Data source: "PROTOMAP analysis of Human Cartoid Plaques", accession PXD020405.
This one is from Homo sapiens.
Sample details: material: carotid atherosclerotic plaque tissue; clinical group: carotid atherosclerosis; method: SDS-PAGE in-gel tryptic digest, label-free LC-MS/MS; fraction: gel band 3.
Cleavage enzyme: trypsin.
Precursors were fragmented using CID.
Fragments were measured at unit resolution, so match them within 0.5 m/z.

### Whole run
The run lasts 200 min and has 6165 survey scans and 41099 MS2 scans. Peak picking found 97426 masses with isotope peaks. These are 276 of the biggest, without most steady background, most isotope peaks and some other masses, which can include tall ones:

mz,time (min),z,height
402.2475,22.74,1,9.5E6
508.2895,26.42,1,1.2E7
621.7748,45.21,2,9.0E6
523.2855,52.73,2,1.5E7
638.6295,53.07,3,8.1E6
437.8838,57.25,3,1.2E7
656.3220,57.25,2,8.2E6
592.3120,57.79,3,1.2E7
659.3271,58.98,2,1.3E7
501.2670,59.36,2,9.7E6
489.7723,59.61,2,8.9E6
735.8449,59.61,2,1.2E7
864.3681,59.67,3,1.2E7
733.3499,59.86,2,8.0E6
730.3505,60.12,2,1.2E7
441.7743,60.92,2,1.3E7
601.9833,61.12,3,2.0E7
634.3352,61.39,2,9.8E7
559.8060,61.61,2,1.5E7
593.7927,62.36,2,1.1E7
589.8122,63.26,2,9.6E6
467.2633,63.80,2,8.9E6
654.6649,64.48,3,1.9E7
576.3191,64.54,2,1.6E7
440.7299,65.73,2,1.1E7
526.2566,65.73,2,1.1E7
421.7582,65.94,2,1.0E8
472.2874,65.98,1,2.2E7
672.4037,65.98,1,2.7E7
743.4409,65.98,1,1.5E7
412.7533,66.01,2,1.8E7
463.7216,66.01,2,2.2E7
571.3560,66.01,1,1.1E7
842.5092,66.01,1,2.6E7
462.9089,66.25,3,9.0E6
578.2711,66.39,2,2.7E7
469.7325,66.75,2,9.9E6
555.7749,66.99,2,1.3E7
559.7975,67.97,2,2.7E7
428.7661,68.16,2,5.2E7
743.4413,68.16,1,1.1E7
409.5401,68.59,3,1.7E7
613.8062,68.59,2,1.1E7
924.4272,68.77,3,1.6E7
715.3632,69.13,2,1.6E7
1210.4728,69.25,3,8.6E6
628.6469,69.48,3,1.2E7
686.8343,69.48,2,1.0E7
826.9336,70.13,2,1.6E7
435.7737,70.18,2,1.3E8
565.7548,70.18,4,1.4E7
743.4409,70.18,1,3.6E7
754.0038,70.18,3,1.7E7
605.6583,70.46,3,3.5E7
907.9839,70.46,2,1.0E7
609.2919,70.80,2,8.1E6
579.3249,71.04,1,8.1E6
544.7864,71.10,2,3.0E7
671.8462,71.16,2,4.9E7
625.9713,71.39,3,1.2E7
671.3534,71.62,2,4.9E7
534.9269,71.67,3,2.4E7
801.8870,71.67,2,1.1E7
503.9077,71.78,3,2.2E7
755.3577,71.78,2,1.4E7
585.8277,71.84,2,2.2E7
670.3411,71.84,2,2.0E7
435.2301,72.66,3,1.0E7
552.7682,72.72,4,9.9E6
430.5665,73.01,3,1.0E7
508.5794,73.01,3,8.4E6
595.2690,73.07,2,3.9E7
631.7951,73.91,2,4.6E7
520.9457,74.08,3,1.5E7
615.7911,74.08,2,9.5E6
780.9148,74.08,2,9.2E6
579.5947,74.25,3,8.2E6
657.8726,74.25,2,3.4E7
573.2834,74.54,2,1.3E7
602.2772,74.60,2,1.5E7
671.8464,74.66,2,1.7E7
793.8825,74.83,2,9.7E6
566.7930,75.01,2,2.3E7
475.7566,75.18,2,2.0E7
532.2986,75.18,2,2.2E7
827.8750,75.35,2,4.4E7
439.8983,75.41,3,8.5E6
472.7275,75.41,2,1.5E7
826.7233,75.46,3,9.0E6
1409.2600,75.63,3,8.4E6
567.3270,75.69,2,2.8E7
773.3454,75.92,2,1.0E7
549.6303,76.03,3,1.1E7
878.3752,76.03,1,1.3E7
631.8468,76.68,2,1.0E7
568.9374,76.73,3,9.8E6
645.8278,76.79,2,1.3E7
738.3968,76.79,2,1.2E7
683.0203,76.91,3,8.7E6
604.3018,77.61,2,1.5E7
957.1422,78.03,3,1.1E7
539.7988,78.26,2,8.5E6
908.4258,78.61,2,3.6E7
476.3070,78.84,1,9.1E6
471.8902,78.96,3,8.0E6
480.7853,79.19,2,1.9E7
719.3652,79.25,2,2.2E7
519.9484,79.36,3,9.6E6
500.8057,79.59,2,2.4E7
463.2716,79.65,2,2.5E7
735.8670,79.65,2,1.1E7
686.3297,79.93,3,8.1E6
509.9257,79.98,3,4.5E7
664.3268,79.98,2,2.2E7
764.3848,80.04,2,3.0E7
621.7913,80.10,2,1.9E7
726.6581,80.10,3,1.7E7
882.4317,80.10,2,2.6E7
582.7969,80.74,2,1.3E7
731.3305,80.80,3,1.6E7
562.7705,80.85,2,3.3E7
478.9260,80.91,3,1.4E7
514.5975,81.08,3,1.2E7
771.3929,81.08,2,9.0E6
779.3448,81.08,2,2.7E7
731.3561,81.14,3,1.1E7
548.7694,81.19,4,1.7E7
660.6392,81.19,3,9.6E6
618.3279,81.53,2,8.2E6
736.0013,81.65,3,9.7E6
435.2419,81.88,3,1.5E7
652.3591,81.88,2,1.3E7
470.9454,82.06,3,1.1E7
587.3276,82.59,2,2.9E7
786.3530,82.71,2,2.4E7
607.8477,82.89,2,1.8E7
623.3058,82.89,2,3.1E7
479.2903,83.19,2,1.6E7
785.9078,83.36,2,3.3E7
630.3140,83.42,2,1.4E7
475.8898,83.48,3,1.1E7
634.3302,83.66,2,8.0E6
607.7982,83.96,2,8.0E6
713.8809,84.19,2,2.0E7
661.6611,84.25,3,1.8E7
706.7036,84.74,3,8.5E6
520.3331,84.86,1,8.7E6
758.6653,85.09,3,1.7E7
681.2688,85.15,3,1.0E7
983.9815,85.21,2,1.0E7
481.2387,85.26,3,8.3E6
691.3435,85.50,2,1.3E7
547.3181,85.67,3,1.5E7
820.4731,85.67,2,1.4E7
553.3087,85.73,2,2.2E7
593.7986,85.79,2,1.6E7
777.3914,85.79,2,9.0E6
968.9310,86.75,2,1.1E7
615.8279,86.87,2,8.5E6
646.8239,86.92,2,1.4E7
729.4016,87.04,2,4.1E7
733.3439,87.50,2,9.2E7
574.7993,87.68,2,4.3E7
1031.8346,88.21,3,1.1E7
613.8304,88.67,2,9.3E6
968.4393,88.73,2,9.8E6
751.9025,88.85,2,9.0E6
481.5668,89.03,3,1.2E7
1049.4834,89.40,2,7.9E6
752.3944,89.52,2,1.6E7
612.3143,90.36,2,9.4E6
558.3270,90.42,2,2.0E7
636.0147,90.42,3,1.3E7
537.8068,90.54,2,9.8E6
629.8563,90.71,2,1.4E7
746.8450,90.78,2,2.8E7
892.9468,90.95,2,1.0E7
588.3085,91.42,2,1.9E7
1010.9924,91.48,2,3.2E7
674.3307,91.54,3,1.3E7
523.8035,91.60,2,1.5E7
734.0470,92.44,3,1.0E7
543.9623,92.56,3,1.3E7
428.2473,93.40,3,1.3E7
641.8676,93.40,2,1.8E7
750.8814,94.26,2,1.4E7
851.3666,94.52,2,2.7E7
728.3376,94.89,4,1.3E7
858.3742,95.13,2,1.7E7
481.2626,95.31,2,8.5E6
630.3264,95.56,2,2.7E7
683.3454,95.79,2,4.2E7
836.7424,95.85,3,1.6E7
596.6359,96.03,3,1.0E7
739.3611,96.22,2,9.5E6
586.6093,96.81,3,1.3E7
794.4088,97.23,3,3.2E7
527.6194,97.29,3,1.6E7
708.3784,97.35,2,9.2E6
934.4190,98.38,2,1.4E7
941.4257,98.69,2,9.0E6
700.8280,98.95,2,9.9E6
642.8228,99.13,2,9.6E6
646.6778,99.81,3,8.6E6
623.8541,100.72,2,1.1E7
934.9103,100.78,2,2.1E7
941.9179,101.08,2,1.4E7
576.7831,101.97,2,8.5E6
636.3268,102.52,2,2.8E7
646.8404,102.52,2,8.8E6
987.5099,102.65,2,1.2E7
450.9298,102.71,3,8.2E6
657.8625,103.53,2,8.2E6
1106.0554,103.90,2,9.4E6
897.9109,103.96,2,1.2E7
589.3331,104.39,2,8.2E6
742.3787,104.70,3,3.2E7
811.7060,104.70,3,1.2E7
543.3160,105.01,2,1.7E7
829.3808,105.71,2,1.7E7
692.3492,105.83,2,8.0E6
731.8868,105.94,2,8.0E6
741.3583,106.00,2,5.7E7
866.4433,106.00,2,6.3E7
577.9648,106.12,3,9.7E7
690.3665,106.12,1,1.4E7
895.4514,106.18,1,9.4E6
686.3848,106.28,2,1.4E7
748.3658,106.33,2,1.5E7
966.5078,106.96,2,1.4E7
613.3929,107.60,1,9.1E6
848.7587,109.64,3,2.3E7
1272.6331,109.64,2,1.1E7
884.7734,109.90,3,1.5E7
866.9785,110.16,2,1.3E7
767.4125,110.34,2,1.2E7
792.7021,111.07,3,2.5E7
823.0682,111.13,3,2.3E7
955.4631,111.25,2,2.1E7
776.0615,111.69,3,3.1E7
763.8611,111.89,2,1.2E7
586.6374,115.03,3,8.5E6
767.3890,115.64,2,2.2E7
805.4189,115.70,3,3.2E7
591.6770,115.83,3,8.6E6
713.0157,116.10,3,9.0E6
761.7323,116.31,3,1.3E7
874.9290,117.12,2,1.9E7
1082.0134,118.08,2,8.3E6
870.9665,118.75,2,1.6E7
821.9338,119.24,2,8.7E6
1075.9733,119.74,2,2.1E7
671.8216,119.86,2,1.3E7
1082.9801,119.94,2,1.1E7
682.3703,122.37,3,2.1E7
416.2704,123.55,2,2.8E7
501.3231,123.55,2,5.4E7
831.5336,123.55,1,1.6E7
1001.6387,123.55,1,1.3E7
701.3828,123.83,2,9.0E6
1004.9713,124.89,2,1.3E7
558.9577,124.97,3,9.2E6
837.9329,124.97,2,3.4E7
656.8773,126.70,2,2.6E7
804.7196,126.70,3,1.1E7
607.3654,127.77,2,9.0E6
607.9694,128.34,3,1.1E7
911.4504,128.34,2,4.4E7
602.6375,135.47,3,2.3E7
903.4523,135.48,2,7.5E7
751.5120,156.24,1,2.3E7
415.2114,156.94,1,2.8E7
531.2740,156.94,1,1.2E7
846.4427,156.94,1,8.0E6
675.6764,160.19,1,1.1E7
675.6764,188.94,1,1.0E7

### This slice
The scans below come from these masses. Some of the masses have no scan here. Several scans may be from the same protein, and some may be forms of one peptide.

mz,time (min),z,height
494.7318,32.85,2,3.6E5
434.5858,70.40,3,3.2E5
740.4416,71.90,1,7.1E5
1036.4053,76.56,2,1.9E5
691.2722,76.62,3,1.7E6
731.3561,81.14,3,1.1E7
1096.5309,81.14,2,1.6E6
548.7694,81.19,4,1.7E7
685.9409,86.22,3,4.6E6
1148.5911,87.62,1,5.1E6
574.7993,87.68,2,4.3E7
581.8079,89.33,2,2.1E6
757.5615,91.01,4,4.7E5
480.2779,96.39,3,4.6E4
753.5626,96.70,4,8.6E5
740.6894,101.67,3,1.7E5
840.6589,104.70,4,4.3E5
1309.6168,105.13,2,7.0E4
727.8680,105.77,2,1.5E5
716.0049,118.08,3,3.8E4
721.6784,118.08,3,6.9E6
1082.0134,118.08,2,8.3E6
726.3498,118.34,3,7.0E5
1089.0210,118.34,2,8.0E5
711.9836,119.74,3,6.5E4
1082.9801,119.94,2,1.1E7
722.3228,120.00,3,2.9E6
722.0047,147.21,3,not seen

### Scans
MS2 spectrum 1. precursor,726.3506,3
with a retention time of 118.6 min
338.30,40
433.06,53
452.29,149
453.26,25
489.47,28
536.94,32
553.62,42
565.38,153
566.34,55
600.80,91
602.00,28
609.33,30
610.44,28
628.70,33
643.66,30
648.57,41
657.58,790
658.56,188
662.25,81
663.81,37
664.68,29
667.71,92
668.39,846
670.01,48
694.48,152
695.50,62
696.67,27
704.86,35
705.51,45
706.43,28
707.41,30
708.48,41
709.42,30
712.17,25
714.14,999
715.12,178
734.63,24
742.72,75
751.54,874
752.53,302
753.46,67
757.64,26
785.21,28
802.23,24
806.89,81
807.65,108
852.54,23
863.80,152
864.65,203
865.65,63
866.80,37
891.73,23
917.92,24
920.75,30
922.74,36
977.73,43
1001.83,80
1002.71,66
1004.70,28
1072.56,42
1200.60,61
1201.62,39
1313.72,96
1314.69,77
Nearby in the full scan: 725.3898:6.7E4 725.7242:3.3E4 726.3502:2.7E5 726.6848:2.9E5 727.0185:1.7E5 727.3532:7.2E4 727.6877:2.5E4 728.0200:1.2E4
Assignment: AVYTC(+57.02)NE(+14.02)GYQLLGEINYR (0.70)
Fragment assignments:
- 338.30: y2 +YR
- 452.29: y3 +N
- 565.38: y4 +I
- 694.48: y5 +E
- 751.54: y6 +G
- 864.65: y7 +L
- 977.73: y8 +L
- 489.47: y8^2+
- 553.62: y9^2+ +Q
- 922.74: y15^2+
- 852.54: b7
- 1072.56: b9 +GY
- 536.94: b9^2+
- 1200.60: b10 +Q
- 600.80: b10^2+
- 1313.72: b11 +L
- 657.58: b11^2+
- 714.14: b12^2+ +L
- 806.89: b14^2+ +GE
- 863.80: b15^2+ +I
- 1001.83: b17^2+ +NY
- 453.26: y3 isotope
- 566.34: y4 isotope
- 695.50: y5 isotope
- 752.53: y6 isotope
- 865.65: y7 isotope
- 1201.62: b10 isotope
- 1314.69: b11 isotope

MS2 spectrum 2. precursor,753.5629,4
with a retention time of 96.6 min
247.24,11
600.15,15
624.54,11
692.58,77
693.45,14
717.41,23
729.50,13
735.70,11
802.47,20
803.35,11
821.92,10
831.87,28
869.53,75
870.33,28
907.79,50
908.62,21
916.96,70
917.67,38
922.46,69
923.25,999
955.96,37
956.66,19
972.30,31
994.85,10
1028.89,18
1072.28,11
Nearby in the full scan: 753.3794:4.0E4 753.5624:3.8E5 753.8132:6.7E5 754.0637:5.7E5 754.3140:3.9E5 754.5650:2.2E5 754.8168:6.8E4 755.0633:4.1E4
Assignment: unidentified

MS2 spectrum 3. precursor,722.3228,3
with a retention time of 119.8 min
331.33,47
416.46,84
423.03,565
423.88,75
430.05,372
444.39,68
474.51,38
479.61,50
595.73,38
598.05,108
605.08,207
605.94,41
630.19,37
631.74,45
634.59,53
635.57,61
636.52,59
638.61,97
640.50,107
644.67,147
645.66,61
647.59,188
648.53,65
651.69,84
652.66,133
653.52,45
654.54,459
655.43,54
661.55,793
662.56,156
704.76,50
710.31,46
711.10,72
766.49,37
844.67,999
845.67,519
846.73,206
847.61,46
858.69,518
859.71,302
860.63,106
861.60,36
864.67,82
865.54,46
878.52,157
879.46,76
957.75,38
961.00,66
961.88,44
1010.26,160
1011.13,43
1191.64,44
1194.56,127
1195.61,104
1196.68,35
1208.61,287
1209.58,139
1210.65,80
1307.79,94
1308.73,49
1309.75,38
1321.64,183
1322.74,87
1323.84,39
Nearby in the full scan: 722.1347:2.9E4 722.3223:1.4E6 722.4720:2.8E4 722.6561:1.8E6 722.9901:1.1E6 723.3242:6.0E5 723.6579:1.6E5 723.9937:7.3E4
Assignment: no peptide assigned

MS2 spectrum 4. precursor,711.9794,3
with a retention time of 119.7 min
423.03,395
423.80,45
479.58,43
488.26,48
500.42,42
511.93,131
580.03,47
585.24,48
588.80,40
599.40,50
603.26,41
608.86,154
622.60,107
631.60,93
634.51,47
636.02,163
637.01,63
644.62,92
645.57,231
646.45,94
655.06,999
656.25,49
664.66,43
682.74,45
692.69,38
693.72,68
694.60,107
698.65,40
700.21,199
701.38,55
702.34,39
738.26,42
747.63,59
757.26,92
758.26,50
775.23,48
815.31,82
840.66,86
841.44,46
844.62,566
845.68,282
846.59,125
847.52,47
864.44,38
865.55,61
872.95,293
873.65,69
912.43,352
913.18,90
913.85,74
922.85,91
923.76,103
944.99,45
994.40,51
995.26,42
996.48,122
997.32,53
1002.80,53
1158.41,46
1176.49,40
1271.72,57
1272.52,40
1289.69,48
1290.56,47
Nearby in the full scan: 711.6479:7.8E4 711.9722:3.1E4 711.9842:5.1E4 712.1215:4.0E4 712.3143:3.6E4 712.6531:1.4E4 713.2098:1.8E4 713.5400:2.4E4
Assignment: no reliable match

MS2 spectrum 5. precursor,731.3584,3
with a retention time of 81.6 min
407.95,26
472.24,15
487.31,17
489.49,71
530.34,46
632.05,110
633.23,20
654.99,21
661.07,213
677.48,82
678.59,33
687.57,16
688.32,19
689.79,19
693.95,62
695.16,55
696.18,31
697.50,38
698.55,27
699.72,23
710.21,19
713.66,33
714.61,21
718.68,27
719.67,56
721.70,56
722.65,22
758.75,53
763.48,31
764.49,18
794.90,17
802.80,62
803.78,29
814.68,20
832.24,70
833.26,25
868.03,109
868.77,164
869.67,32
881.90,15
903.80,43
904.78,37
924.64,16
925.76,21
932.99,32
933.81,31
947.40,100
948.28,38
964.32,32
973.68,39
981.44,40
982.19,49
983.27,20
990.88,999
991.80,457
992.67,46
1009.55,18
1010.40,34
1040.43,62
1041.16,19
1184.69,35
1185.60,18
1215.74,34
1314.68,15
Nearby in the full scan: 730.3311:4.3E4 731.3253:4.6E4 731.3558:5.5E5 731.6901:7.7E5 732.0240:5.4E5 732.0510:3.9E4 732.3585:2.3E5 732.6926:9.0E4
Assignment: IVSSAMEPDREYHFGQAVR (0.99)
Fragment assignments:
- 530.34: y5
- 677.48: y6 +F
- 632.05: y10^2+
- 868.03: y14^2+
- 947.40: y16^2+ +SA
- 990.88: y17^2+ +S
- 661.07: y17^3+
- 1215.74: b11
- 678.59: y6 isotope

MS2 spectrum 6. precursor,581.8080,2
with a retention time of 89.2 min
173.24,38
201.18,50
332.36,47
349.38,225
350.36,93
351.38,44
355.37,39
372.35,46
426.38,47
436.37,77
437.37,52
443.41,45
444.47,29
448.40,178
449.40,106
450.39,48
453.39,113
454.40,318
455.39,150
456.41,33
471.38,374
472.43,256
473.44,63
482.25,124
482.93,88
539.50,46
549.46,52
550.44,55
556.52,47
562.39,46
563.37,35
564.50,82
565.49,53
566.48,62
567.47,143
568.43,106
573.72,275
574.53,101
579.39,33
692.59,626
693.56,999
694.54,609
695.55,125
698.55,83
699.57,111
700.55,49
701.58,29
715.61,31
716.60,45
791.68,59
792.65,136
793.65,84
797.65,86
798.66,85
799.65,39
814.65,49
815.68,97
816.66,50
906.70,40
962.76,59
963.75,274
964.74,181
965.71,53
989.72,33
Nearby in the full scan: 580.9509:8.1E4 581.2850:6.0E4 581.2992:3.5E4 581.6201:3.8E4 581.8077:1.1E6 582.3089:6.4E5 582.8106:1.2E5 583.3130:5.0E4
Assignment: SLGNVIMVC(+71.04)R (0.75)
Fragment assignments:
- 349.38: y2 +C(+71.04)R
- 448.40: y3 +V
- 579.39: y4 +M
- 692.59: y5 +I
- 791.68: y6 +V
- 962.76: y8 +GN
- 482.25: y8^2+
- 201.18: b2 +SL
- 372.35: b4 +GN
- 471.38: b5 +V
- 715.61: b7 +IM
- 814.65: b8 +V
- 332.36: y2-NH3
- 562.39: y4-NH3
- 355.37: b4-NH3
- 454.40: b5-NH3
- 566.48: b6-H2O
- 567.47: b6-NH3
- 698.55: b7-NH3
- 797.65: b8-NH3
- 173.24: a2
- 443.41: a5
- 556.52: a6
- 453.39: b5-H2O or y7^2+

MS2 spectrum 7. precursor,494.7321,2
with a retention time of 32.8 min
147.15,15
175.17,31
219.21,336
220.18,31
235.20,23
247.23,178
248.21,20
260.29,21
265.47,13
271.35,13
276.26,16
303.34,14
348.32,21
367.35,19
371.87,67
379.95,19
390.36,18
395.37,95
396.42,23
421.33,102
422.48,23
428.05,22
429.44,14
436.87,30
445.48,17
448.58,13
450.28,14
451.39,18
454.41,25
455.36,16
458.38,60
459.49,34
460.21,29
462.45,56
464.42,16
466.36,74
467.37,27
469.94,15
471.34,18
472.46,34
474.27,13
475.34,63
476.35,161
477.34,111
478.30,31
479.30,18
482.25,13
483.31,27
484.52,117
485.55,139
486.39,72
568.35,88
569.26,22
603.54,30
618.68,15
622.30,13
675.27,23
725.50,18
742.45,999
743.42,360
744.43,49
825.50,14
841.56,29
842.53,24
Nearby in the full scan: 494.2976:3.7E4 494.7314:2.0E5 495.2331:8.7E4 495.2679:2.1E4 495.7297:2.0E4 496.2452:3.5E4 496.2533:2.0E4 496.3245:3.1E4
Assignment: FVC(+71.04)NSGYK (0.90)
Fragment assignments:
- 454.41: y4
- 568.35: y5 +N
- 742.45: y6 +C(+71.04)
- 371.87: y6^2+
- 841.56: y7 +V
- 247.23: b2 +FV
- 421.33: b3 +C(+71.04)
- 219.21: a2
- 485.55: precursor-H2O^2+
- 422.48: b3 isotope
- 569.26: y5 isotope
- 743.42: y6 isotope

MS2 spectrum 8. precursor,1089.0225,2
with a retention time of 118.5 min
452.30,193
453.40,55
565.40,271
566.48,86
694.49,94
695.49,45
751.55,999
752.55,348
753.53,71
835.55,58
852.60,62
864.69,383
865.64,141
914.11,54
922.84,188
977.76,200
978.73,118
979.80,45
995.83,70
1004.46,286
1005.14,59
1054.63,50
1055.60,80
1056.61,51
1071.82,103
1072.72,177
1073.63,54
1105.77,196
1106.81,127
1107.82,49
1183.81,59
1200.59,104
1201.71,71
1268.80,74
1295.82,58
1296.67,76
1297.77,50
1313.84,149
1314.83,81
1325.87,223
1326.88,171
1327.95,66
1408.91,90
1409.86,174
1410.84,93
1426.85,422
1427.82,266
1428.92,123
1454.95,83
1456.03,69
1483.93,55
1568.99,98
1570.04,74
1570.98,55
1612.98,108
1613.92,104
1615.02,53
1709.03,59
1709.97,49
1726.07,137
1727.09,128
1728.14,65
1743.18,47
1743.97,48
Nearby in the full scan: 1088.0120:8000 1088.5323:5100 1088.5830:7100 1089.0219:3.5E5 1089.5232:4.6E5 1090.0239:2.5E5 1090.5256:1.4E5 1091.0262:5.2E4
Assignment: AVYTC(+71.04)NEGYQLLGEINYR (0.85)
Fragment assignments:
- 452.30: y3 +NYR
- 565.40: y4 +I
- 694.49: y5 +E
- 751.55: y6 +G
- 864.69: y7 +L
- 977.76: y8 +L
- 1105.77: y9 +Q
- 1268.80: y10 +Y
- 1325.87: y11 +G
- 1454.95: y12 +E
- 1568.99: y13 +N
- 1743.18: y14 +C(+71.04)
- 922.84: y15^2+ +T
- 1004.46: y16^2+ +Y
- 852.60: b7
- 1072.72: b9 +GY
- 1200.59: b10 +Q
- 1313.84: b11 +L
- 1426.85: b12 +L
- 1483.93: b13 +G
- 1612.98: b14 +E
- 1726.07: b15 +I
- 835.55: b7-NH3
- 1054.63: b9-H2O
- 1055.60: b9-NH3
- 1183.81: b10-NH3
- 1295.82: b11-H2O
- 1296.67: b11-NH3
- 1408.91: b12-H2O
- 1409.86: b12-NH3
- 1709.03: b15-NH3
- 453.40: y3 isotope
- 566.48: y4 isotope
- 752.55: y6 isotope
- 865.64: y7 isotope
- 978.73: y8 isotope
- 1056.61: b9-NH3 isotope
- 1073.63: b9 isotope
- 1106.81: y9 isotope
- 1201.71: b10 isotope
- 1297.77: b11-NH3 isotope
- 1314.83: b11 isotope
- 1326.88: y11 isotope
- 1410.84: b12-NH3 isotope
- 1427.82: b12 isotope
- 1456.03: y12 isotope
- 1570.04: y13 isotope
- 1613.92: b14 isotope
- 1709.97: b15-NH3 isotope
- 1727.09: b15 isotope

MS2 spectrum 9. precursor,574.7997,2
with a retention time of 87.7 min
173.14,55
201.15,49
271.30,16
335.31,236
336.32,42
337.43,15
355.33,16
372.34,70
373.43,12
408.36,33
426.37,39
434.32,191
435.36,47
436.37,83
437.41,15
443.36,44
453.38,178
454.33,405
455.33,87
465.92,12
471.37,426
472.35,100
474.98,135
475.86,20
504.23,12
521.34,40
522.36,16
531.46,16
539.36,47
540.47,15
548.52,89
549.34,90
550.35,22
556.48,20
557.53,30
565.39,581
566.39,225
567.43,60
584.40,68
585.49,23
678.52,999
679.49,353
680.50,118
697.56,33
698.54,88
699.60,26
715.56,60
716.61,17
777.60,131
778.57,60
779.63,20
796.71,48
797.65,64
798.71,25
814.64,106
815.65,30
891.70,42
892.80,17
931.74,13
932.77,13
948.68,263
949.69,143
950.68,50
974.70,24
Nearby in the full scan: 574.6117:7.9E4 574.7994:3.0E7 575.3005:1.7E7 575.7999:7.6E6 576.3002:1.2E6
Assignment: SLGNVIMVC(+57.02)R (0.99)
Fragment assignments:
- 335.31: y2 +C(+57.02)R
- 434.32: y3 +V
- 565.39: y4 +M
- 678.52: y5 +I
- 777.60: y6 +V
- 891.70: y7 +N
- 948.68: y8 +G
- 474.98: y8^2+
- 201.15: b2 +SL
- 372.34: b4 +GN
- 471.37: b5 +V
- 584.40: b6 +I
- 715.56: b7 +M
- 814.64: b8 +V
- 974.70: b9 +C(+57.02)
- 355.33: b4-NH3
- 453.38: b5-H2O
- 454.33: b5-NH3
- 697.56: b7-H2O
- 698.54: b7-NH3
- 796.71: b8-H2O
- 797.65: b8-NH3
- 443.36: a5
- 373.43: b4 isotope
- 435.36: y3 isotope
- 455.33: b5-NH3 isotope
- 472.35: b5 isotope
- 566.39: y4 isotope
- 585.49: b6 isotope
- 679.49: y5 isotope
- 699.60: b7-NH3 isotope
- 716.61: b7 isotope
- 778.57: y6 isotope
- 798.71: b8-NH3 isotope
- 815.65: b8 isotope
- 892.80: y7 isotope
- 949.69: y8 isotope

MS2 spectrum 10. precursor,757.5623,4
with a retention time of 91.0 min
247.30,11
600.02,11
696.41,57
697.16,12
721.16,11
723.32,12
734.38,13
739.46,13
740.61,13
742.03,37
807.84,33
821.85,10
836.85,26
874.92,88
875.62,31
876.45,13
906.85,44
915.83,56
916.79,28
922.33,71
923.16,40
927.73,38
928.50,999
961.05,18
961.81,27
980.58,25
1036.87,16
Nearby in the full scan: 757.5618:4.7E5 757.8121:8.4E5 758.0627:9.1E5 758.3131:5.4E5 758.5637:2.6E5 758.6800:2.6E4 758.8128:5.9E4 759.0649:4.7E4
Assignment: no peptide assigned

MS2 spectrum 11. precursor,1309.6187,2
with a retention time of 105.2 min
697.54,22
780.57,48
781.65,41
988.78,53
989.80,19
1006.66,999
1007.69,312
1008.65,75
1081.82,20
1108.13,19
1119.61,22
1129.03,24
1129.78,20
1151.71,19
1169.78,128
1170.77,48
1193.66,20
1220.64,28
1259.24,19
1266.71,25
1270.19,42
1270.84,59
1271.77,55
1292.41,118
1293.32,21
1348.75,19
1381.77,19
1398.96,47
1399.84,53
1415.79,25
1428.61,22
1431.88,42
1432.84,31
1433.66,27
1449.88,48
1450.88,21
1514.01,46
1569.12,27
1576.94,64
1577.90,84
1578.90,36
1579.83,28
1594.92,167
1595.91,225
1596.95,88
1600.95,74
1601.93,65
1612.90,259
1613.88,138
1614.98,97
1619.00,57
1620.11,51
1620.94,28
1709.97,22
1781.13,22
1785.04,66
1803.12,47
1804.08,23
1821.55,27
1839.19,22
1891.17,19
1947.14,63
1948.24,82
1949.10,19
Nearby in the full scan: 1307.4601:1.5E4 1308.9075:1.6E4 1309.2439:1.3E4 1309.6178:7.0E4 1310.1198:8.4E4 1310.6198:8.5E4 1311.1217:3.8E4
Assignment: NTEILTGSW(+15.99)SDQTYPEGTQAIYK (0.40)
Fragment assignments:
- 780.57: y7
- 1006.66: y9 +PE
- 1169.78: y10 +Y
- 1270.84: y11 +T
- 1398.96: y12 +Q
- 1514.01: y13 +D
- 1600.95: y14 +S
- 1803.12: y15 +W(+15.99)
- 1947.14: y17 +GS
- 1220.64: b11
- 1348.75: b12 +Q
- 1449.88: b13 +T
- 1612.90: b14 +Y
- 1709.97: b15 +P
- 988.78: y9-H2O
- 1151.71: y10-H2O
- 1785.04: y15-H2O
- 1431.88: b13-H2O
- 1594.92: b14-H2O
- 1595.91: b14-NH3
- 1007.69: y9 isotope
- 1170.77: y10 isotope
- 1271.77: y11 isotope
- 1450.88: b13 isotope
- 1596.95: b14-NH3 isotope
- 1601.93: y14 isotope
- 1613.88: b14 isotope
- 1804.08: y15 isotope
- 1948.24: y17 isotope

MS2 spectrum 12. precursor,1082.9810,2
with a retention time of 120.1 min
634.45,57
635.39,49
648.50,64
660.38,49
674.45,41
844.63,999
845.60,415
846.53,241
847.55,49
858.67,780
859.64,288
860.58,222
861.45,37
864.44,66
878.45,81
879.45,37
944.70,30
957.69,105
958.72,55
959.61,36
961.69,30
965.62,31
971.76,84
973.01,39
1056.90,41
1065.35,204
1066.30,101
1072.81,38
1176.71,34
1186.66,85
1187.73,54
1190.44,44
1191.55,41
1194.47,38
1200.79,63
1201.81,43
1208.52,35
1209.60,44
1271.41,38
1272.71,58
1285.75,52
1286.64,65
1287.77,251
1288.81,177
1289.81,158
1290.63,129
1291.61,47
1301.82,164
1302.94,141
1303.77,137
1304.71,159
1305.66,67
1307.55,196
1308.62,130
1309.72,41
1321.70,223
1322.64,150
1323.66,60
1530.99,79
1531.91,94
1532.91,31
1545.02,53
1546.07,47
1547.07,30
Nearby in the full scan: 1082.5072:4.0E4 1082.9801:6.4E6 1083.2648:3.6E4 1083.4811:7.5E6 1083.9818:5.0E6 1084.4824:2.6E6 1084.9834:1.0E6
Assignment: unknown

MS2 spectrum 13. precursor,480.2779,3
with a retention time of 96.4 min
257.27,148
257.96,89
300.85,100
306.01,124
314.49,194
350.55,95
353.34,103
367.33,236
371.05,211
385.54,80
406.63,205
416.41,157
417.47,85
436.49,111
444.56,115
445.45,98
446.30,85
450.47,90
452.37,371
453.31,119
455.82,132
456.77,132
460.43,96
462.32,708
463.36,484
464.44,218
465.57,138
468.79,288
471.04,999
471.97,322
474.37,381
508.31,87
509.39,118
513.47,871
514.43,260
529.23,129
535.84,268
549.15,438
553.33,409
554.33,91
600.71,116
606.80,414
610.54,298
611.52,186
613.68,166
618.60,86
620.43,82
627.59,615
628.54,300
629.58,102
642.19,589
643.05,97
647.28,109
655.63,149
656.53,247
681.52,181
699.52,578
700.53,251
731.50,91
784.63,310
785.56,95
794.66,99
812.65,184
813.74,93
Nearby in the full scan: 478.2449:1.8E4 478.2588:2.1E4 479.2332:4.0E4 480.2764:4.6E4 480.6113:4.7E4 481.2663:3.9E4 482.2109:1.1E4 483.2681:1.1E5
Assignment: (+27.99)-KGEWVALNPLRK (0.65) / K(+27.99)GEWVALNPLRK (0.05)
The peaks do not settle the modification site.
Fragment assignments for the first candidate:
- 416.41: y3 +LRK
- 513.47: y4 +P
- 627.59: y5 +N
- 371.05: y6^2+ +L
- 406.63: y7^2+ +A
- 549.15: y9^2+ +WV
- 613.68: y10^2+ +E
- 642.19: y11^2+ +G
- 699.52: b6
- 350.55: b6^2+
- 812.65: b7 +L
- 647.28: b11^2+
- 610.54: y5-NH3 or b5-H2O
- 474.37: precursor-H2O^3+
- 514.43: y4 isotope
- 700.53: b6 isotope
- 813.74: b7 isotope

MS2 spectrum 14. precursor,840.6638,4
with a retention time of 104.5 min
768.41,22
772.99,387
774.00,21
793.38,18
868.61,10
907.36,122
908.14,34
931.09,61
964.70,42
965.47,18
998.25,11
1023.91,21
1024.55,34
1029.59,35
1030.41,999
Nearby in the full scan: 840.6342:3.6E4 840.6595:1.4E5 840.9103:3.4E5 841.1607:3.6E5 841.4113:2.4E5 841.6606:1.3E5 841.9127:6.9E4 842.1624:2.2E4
Assignment: C(+57.02)LPVTAPENGKIVSSAMEPDREYHFGQAVR with an M+1 precursor (0.20) / C(+57.02)LPVTAPEN(+0.98)GKIVSSAMEPDREYHFGQAVR (0.15)
Fragment assignments for the first candidate: none

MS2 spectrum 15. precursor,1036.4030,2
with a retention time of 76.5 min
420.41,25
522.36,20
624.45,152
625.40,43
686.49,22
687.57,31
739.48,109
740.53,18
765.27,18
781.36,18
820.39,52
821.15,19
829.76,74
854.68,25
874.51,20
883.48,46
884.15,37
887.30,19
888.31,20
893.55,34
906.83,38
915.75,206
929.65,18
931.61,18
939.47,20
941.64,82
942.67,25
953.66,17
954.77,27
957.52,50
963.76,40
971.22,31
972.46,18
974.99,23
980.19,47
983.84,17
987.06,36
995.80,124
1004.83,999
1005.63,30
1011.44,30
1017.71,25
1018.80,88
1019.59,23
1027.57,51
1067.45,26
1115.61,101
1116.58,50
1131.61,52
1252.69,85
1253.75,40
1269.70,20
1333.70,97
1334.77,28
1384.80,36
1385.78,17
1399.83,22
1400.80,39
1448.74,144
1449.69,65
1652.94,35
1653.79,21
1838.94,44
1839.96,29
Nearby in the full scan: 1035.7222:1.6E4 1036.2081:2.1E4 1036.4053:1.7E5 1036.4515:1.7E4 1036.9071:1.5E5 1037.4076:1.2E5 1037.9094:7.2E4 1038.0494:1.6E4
Assignment: IEGDEEM(+15.99)HC(+71.04)SDDGFWSK (0.90)
Fragment assignments:
- 420.41: y3 +WSK
- 624.45: y5 +GF
- 739.48: y6 +D
- 854.68: y7 +D
- 941.64: y8 +S
- 1115.61: y9 +C(+71.04)
- 1252.69: y10 +H
- 1399.83: y11 +M(+15.99)
- 915.75: y15^2+
- 980.19: y16^2+ +E
- 820.39: b7
- 957.52: b8 +H
- 1131.61: b9 +C(+71.04)
- 1333.70: b11 +SD
- 1448.74: b12 +D
- 1838.94: b15 +GFW
- 939.47: b8-H2O
- 1027.57: precursor-H2O^2+
- 625.40: y5 isotope
- 740.53: y6 isotope
- 942.67: y8 isotope
- 1116.58: y9 isotope
- 1253.75: y10 isotope
- 1334.77: b11 isotope
- 1449.69: b12 isotope
- 1839.96: b15 isotope

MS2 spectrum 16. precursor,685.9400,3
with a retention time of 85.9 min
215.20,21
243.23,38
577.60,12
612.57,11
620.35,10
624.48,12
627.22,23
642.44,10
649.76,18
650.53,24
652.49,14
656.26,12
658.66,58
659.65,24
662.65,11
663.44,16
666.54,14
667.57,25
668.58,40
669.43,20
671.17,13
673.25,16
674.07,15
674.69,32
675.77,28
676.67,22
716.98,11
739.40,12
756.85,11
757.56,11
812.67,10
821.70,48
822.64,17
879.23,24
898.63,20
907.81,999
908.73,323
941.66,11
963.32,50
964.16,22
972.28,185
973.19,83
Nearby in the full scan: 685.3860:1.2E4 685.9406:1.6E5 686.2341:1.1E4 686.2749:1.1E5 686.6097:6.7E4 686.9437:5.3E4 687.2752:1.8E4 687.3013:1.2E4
Assignment: IEGDEEMHC(+71.04)SDDGFWSK (0.70)
Fragment assignments:
- 821.70: y13^2+
- 879.23: y14^2+ +D
- 907.81: y15^2+ +G
- 972.28: y16^2+ +E
- 243.23: b2 +IE
- 215.20: a2

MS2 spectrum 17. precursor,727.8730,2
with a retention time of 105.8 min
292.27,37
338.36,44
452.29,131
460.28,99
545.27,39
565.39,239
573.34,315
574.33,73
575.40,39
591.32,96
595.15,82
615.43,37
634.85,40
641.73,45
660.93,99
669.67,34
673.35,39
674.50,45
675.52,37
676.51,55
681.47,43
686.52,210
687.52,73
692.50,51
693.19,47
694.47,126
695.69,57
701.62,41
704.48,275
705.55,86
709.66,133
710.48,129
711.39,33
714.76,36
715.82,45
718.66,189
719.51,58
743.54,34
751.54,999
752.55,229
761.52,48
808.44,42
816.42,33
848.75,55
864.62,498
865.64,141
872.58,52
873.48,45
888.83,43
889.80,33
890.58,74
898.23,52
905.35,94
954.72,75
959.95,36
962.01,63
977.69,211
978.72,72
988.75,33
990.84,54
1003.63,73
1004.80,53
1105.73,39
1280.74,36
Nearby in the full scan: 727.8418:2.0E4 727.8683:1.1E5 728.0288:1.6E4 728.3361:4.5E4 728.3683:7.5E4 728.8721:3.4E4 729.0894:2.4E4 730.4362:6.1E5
Against scan 8, this peptide measures about 722.30 Da lighter. Recurring here: that scan's y3, y4, y5, y6, y7, y8 and y9. Shifted by that mass: that scan's b11 to 591.32 (b5 here), b12 to 704.48 (b6 here), b13 to 761.52 (b7 here), b14 to 890.58 (b8 here), b15 to 1003.63 (b9 here).
Assignment: EGYQLLGEINYR (0.90)
Fragment assignments:
- 338.36: y2 +YR
- 452.29: y3 +N
- 565.39: y4 +I
- 694.47: y5 +E
- 751.54: y6 +G
- 864.62: y7 +L
- 977.69: y8 +L
- 1105.73: y9 +Q
- 591.32: b5
- 704.48: b6 +L
- 761.52: b7 +G
- 890.58: b8 +E
- 1003.63: b9 +I
- 1280.74: b11 +NY
- 460.28: b4-H2O
- 573.34: b5-H2O
- 686.52: b6-H2O
- 743.54: b7-H2O
- 872.58: b8-H2O
- 705.55: b6 isotope
- 752.55: y6 isotope
- 865.64: y7 isotope
- 978.72: y8 isotope
- 1004.80: b9 isotope

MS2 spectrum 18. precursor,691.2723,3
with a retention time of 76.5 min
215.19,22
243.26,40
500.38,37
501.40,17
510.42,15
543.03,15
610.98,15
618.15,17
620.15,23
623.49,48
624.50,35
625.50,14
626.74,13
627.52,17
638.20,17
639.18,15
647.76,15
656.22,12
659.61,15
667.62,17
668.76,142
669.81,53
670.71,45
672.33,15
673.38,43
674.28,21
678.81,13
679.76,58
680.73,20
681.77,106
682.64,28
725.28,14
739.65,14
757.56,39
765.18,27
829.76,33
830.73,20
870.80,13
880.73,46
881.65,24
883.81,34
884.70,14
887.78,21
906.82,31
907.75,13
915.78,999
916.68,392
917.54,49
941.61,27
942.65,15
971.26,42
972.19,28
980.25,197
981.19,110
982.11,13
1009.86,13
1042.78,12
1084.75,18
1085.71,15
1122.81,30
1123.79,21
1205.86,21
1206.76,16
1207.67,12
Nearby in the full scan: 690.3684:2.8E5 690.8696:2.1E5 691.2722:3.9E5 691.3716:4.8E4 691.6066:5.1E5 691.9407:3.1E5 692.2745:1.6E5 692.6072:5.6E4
Assignment: unknown

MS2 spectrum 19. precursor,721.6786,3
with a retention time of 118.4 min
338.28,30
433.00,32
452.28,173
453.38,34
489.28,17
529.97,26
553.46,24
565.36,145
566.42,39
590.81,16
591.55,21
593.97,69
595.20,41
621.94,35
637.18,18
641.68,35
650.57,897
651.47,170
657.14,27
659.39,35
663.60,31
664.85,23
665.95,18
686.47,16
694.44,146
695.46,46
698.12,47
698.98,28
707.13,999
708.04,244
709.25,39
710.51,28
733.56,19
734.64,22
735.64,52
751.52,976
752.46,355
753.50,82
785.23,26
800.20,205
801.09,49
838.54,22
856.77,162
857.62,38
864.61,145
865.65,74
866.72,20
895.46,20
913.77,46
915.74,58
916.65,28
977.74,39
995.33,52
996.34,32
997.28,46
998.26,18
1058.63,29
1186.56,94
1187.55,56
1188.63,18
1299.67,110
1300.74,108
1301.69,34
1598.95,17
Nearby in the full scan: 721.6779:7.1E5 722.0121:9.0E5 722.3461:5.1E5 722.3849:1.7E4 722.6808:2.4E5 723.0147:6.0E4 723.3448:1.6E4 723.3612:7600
Against scan 8, the neutral mass is about 14.02 Da lighter. The peaks in common include that scan's y3, y4, y5, y6, y7 and y8. Moved by the same mass, divided by the ion's charge: scan 8's b7 to 838.54, b9 to 1058.63, b10 to 1186.56, b11 to 1299.67, y15^2+ to 915.74.
Assignment: AVYTC(+57.02)NEGYQLLGEINYR (0.99)
Fragment assignments:
- 338.28: y2 +YR
- 452.28: y3 +N
- 565.36: y4 +I
- 694.44: y5 +E
- 751.52: y6 +G
- 864.61: y7 +L
- 433.00: y7^2+
- 977.74: y8 +L
- 553.46: y9^2+ +Q
- 663.60: y11^2+ +GY
- 785.23: y13^2+ +NE
- 915.74: y15^2+ +TC(+57.02)
- 997.28: y16^2+ +Y
- 838.54: b7
- 895.46: b8 +G
- 1058.63: b9 +Y
- 529.97: b9^2+
- 1186.56: b10 +Q
- 593.97: b10^2+
- 1299.67: b11 +L
- 650.57: b11^2+
- 707.13: b12^2+ +L
- 735.64: b13^2+ +G
- 800.20: b14^2+ +E
- 856.77: b15^2+ +I
- 453.38: y3 isotope
- 566.42: y4 isotope
- 695.46: y5 isotope
- 752.46: y6 isotope
- 865.65: y7 isotope
- 1187.55: b10 isotope
- 1300.74: b11 isotope

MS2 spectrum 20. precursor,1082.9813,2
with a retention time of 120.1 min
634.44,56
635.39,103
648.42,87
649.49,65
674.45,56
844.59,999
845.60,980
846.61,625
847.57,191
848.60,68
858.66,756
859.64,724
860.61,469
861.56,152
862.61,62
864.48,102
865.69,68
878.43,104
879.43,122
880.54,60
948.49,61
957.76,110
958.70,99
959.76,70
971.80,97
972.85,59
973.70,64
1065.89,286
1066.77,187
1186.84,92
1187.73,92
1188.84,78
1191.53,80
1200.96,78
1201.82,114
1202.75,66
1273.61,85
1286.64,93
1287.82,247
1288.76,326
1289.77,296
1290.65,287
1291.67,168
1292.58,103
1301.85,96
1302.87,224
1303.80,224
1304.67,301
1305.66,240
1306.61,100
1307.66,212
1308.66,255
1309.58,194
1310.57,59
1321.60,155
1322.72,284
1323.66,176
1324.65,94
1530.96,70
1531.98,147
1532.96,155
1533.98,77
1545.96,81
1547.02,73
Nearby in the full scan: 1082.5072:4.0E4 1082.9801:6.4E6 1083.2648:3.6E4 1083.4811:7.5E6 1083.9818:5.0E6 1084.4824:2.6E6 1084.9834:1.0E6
Assignment: unidentified

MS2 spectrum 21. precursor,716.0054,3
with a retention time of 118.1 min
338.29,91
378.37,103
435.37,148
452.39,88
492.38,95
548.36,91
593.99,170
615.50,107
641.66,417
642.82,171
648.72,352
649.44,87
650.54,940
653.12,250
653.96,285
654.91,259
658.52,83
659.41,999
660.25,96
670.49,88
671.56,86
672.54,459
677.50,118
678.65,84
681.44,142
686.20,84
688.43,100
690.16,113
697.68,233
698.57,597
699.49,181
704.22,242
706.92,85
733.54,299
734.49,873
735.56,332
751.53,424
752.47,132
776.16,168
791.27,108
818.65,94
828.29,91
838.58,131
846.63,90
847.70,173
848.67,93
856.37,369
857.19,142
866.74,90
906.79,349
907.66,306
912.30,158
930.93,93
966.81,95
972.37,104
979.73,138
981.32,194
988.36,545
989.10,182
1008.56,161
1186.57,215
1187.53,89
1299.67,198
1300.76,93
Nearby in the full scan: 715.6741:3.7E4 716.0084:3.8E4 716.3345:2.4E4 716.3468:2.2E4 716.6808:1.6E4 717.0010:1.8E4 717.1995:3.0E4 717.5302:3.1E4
Assignment: unidentified

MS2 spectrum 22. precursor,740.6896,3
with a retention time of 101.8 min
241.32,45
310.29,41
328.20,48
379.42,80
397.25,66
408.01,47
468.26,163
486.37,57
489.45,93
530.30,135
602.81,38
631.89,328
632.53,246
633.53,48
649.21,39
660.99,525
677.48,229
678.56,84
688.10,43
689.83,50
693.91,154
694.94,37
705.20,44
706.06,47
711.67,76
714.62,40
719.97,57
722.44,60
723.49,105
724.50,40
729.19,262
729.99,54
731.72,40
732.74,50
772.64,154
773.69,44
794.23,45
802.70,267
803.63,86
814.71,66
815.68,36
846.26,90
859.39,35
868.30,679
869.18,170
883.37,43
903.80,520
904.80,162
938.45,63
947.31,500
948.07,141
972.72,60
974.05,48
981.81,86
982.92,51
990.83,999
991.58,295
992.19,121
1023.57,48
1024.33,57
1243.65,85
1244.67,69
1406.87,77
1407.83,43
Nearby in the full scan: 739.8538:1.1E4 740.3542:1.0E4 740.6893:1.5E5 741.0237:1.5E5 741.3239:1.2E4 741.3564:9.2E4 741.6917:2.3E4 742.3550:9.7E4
Against scan 5, the neutral mass is about 27.99 Da heavier. Recurring here: that scan's y5, y6, y14^2+, y16^2+, y17^2+ and y17^3+. Shifted by that mass: that scan's b11 to 1243.65.
Assignment: (+27.99)-IVSSAMEPDREYHFGQAVR (0.85)
Fragment assignments:
- 530.30: y5
- 677.48: y6 +F
- 408.01: y7^2+ +H
- 489.45: y8^2+ +Y
- 802.70: y13^2+
- 868.30: y14^2+ +M
- 903.80: y15^2+ +A
- 947.31: y16^2+ +S
- 990.83: y17^2+ +S
- 660.99: y17^3+
- 693.91: y18^3+ +V
- 241.32: b2 +(+27.99)-IV
- 328.20: b3 +S
- 486.37: b5 +SA
- 1243.65: b11
- 1406.87: b12 +Y
- 772.64: b13^2+ +H
- 846.26: b14^2+ +F
- 974.05: b17^2+ +GQA
- 1023.57: b18^2+ +V
- 310.29: b3-H2O
- 397.25: b4-H2O
- 468.26: b5-H2O
- 631.89: y10^2+ or y16^3+
- 678.56: y6 isotope
- 1407.83: b12 isotope

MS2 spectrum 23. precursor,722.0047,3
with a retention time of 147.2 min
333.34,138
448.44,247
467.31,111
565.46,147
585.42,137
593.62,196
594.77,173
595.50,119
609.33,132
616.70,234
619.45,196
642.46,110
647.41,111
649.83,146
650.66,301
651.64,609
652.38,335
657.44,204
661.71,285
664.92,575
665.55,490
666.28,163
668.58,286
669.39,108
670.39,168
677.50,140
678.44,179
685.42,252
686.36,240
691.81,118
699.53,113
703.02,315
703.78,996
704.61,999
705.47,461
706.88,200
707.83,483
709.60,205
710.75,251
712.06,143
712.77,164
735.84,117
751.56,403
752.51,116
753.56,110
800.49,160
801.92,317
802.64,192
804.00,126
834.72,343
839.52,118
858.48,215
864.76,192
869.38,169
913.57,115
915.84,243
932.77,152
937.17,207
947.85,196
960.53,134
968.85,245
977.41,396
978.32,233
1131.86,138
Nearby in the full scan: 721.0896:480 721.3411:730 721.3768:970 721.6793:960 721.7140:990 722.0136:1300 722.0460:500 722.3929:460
Compared with scan 19, the neutral mass is about 0.98 Da heavier. Recurring here: that scan's b11^2+, b14^2+, y4, y6, y7 and y8.
Assignment: AVYTC(+57.02)N(+0.98)EGYQLLGEINYR (0.80) / AVYTC(+57.02)NEGYQ(+0.98)LLGEINYR (0.05)
The peaks do not settle the modification site.
Fragment assignments for the first candidate:
- 565.46: y4
- 751.56: y6 +GE
- 864.76: y7 +L
- 977.41: y8 +L
- 595.50: b5
- 839.52: b7 +N(+0.98)E
- 650.66: b11^2+
- 800.49: b14^2+ +LGE
- 677.50: y5-NH3
- 752.51: y6 isotope
- 978.32: y8 isotope

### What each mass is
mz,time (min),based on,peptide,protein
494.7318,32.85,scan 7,FVC(+71.04)NSGYK,CFH
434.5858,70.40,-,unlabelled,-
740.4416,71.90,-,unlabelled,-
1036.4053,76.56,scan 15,IEGDEEM(+15.99)HC(+71.04)SDDGFWSK,CFH
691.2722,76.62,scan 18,unlabelled,-
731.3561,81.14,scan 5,IVSSAMEPDREYHFGQAVR,CFH
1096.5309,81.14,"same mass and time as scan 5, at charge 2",IVSSAMEPDREYHFGQAVR,CFH
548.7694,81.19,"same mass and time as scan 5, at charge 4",IVSSAMEPDREYHFGQAVR,CFH
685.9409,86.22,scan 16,IEGDEEMHC(+71.04)SDDGFWSK (uncertain),"CFH, if the peptide is right"
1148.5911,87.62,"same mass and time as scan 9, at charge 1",SLGNVIMVC(+57.02)R,CFH
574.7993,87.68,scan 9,SLGNVIMVC(+57.02)R,CFH
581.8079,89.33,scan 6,SLGNVIMVC(+71.04)R (uncertain),"CFH, if the peptide is right"
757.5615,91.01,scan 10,unlabelled,-
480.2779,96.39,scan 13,(+27.99)-KGEWVALNPLRK (uncertain),"CFH, if the peptide is right"
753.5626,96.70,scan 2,unlabelled,-
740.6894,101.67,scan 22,(+27.99)-IVSSAMEPDREYHFGQAVR,CFH
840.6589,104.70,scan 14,C(+57.02)LPVTAPENGKIVSSAMEPDREYHFGQAVR with an M+1 precursor (only a guess),"CFH, if the peptide is right"
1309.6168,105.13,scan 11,NTEILTGSW(+15.99)SDQTYPEGTQAIYK (only a guess),"CFH, if the peptide is right"
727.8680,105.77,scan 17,EGYQLLGEINYR,CFH
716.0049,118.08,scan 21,unlabelled,-
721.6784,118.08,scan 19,AVYTC(+57.02)NEGYQLLGEINYR,CFH
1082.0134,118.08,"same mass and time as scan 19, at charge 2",AVYTC(+57.02)NEGYQLLGEINYR,CFH
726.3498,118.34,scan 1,AVYTC(+57.02)NE(+14.02)GYQLLGEINYR (uncertain),"CFH, if the peptide is right"
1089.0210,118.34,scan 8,AVYTC(+71.04)NEGYQLLGEINYR,CFH
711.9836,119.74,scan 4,unlabelled,-
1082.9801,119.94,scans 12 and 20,unlabelled,-
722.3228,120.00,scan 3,unlabelled,-
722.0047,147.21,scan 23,AVYTC(+57.02)N(+0.98)EGYQLLGEINYR (site uncertain),CFH

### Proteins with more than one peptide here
- Scans 5, 7, 8, 9, 15, 17, 19, 22 and 23: 6 peptides of Complement factor H (CFH, P08603). These scans cover residues 58-67, 110-127 and 157-200 of its 1231 residues. Scans 1, 6, 11, 13, 14 and 16 may belong here too.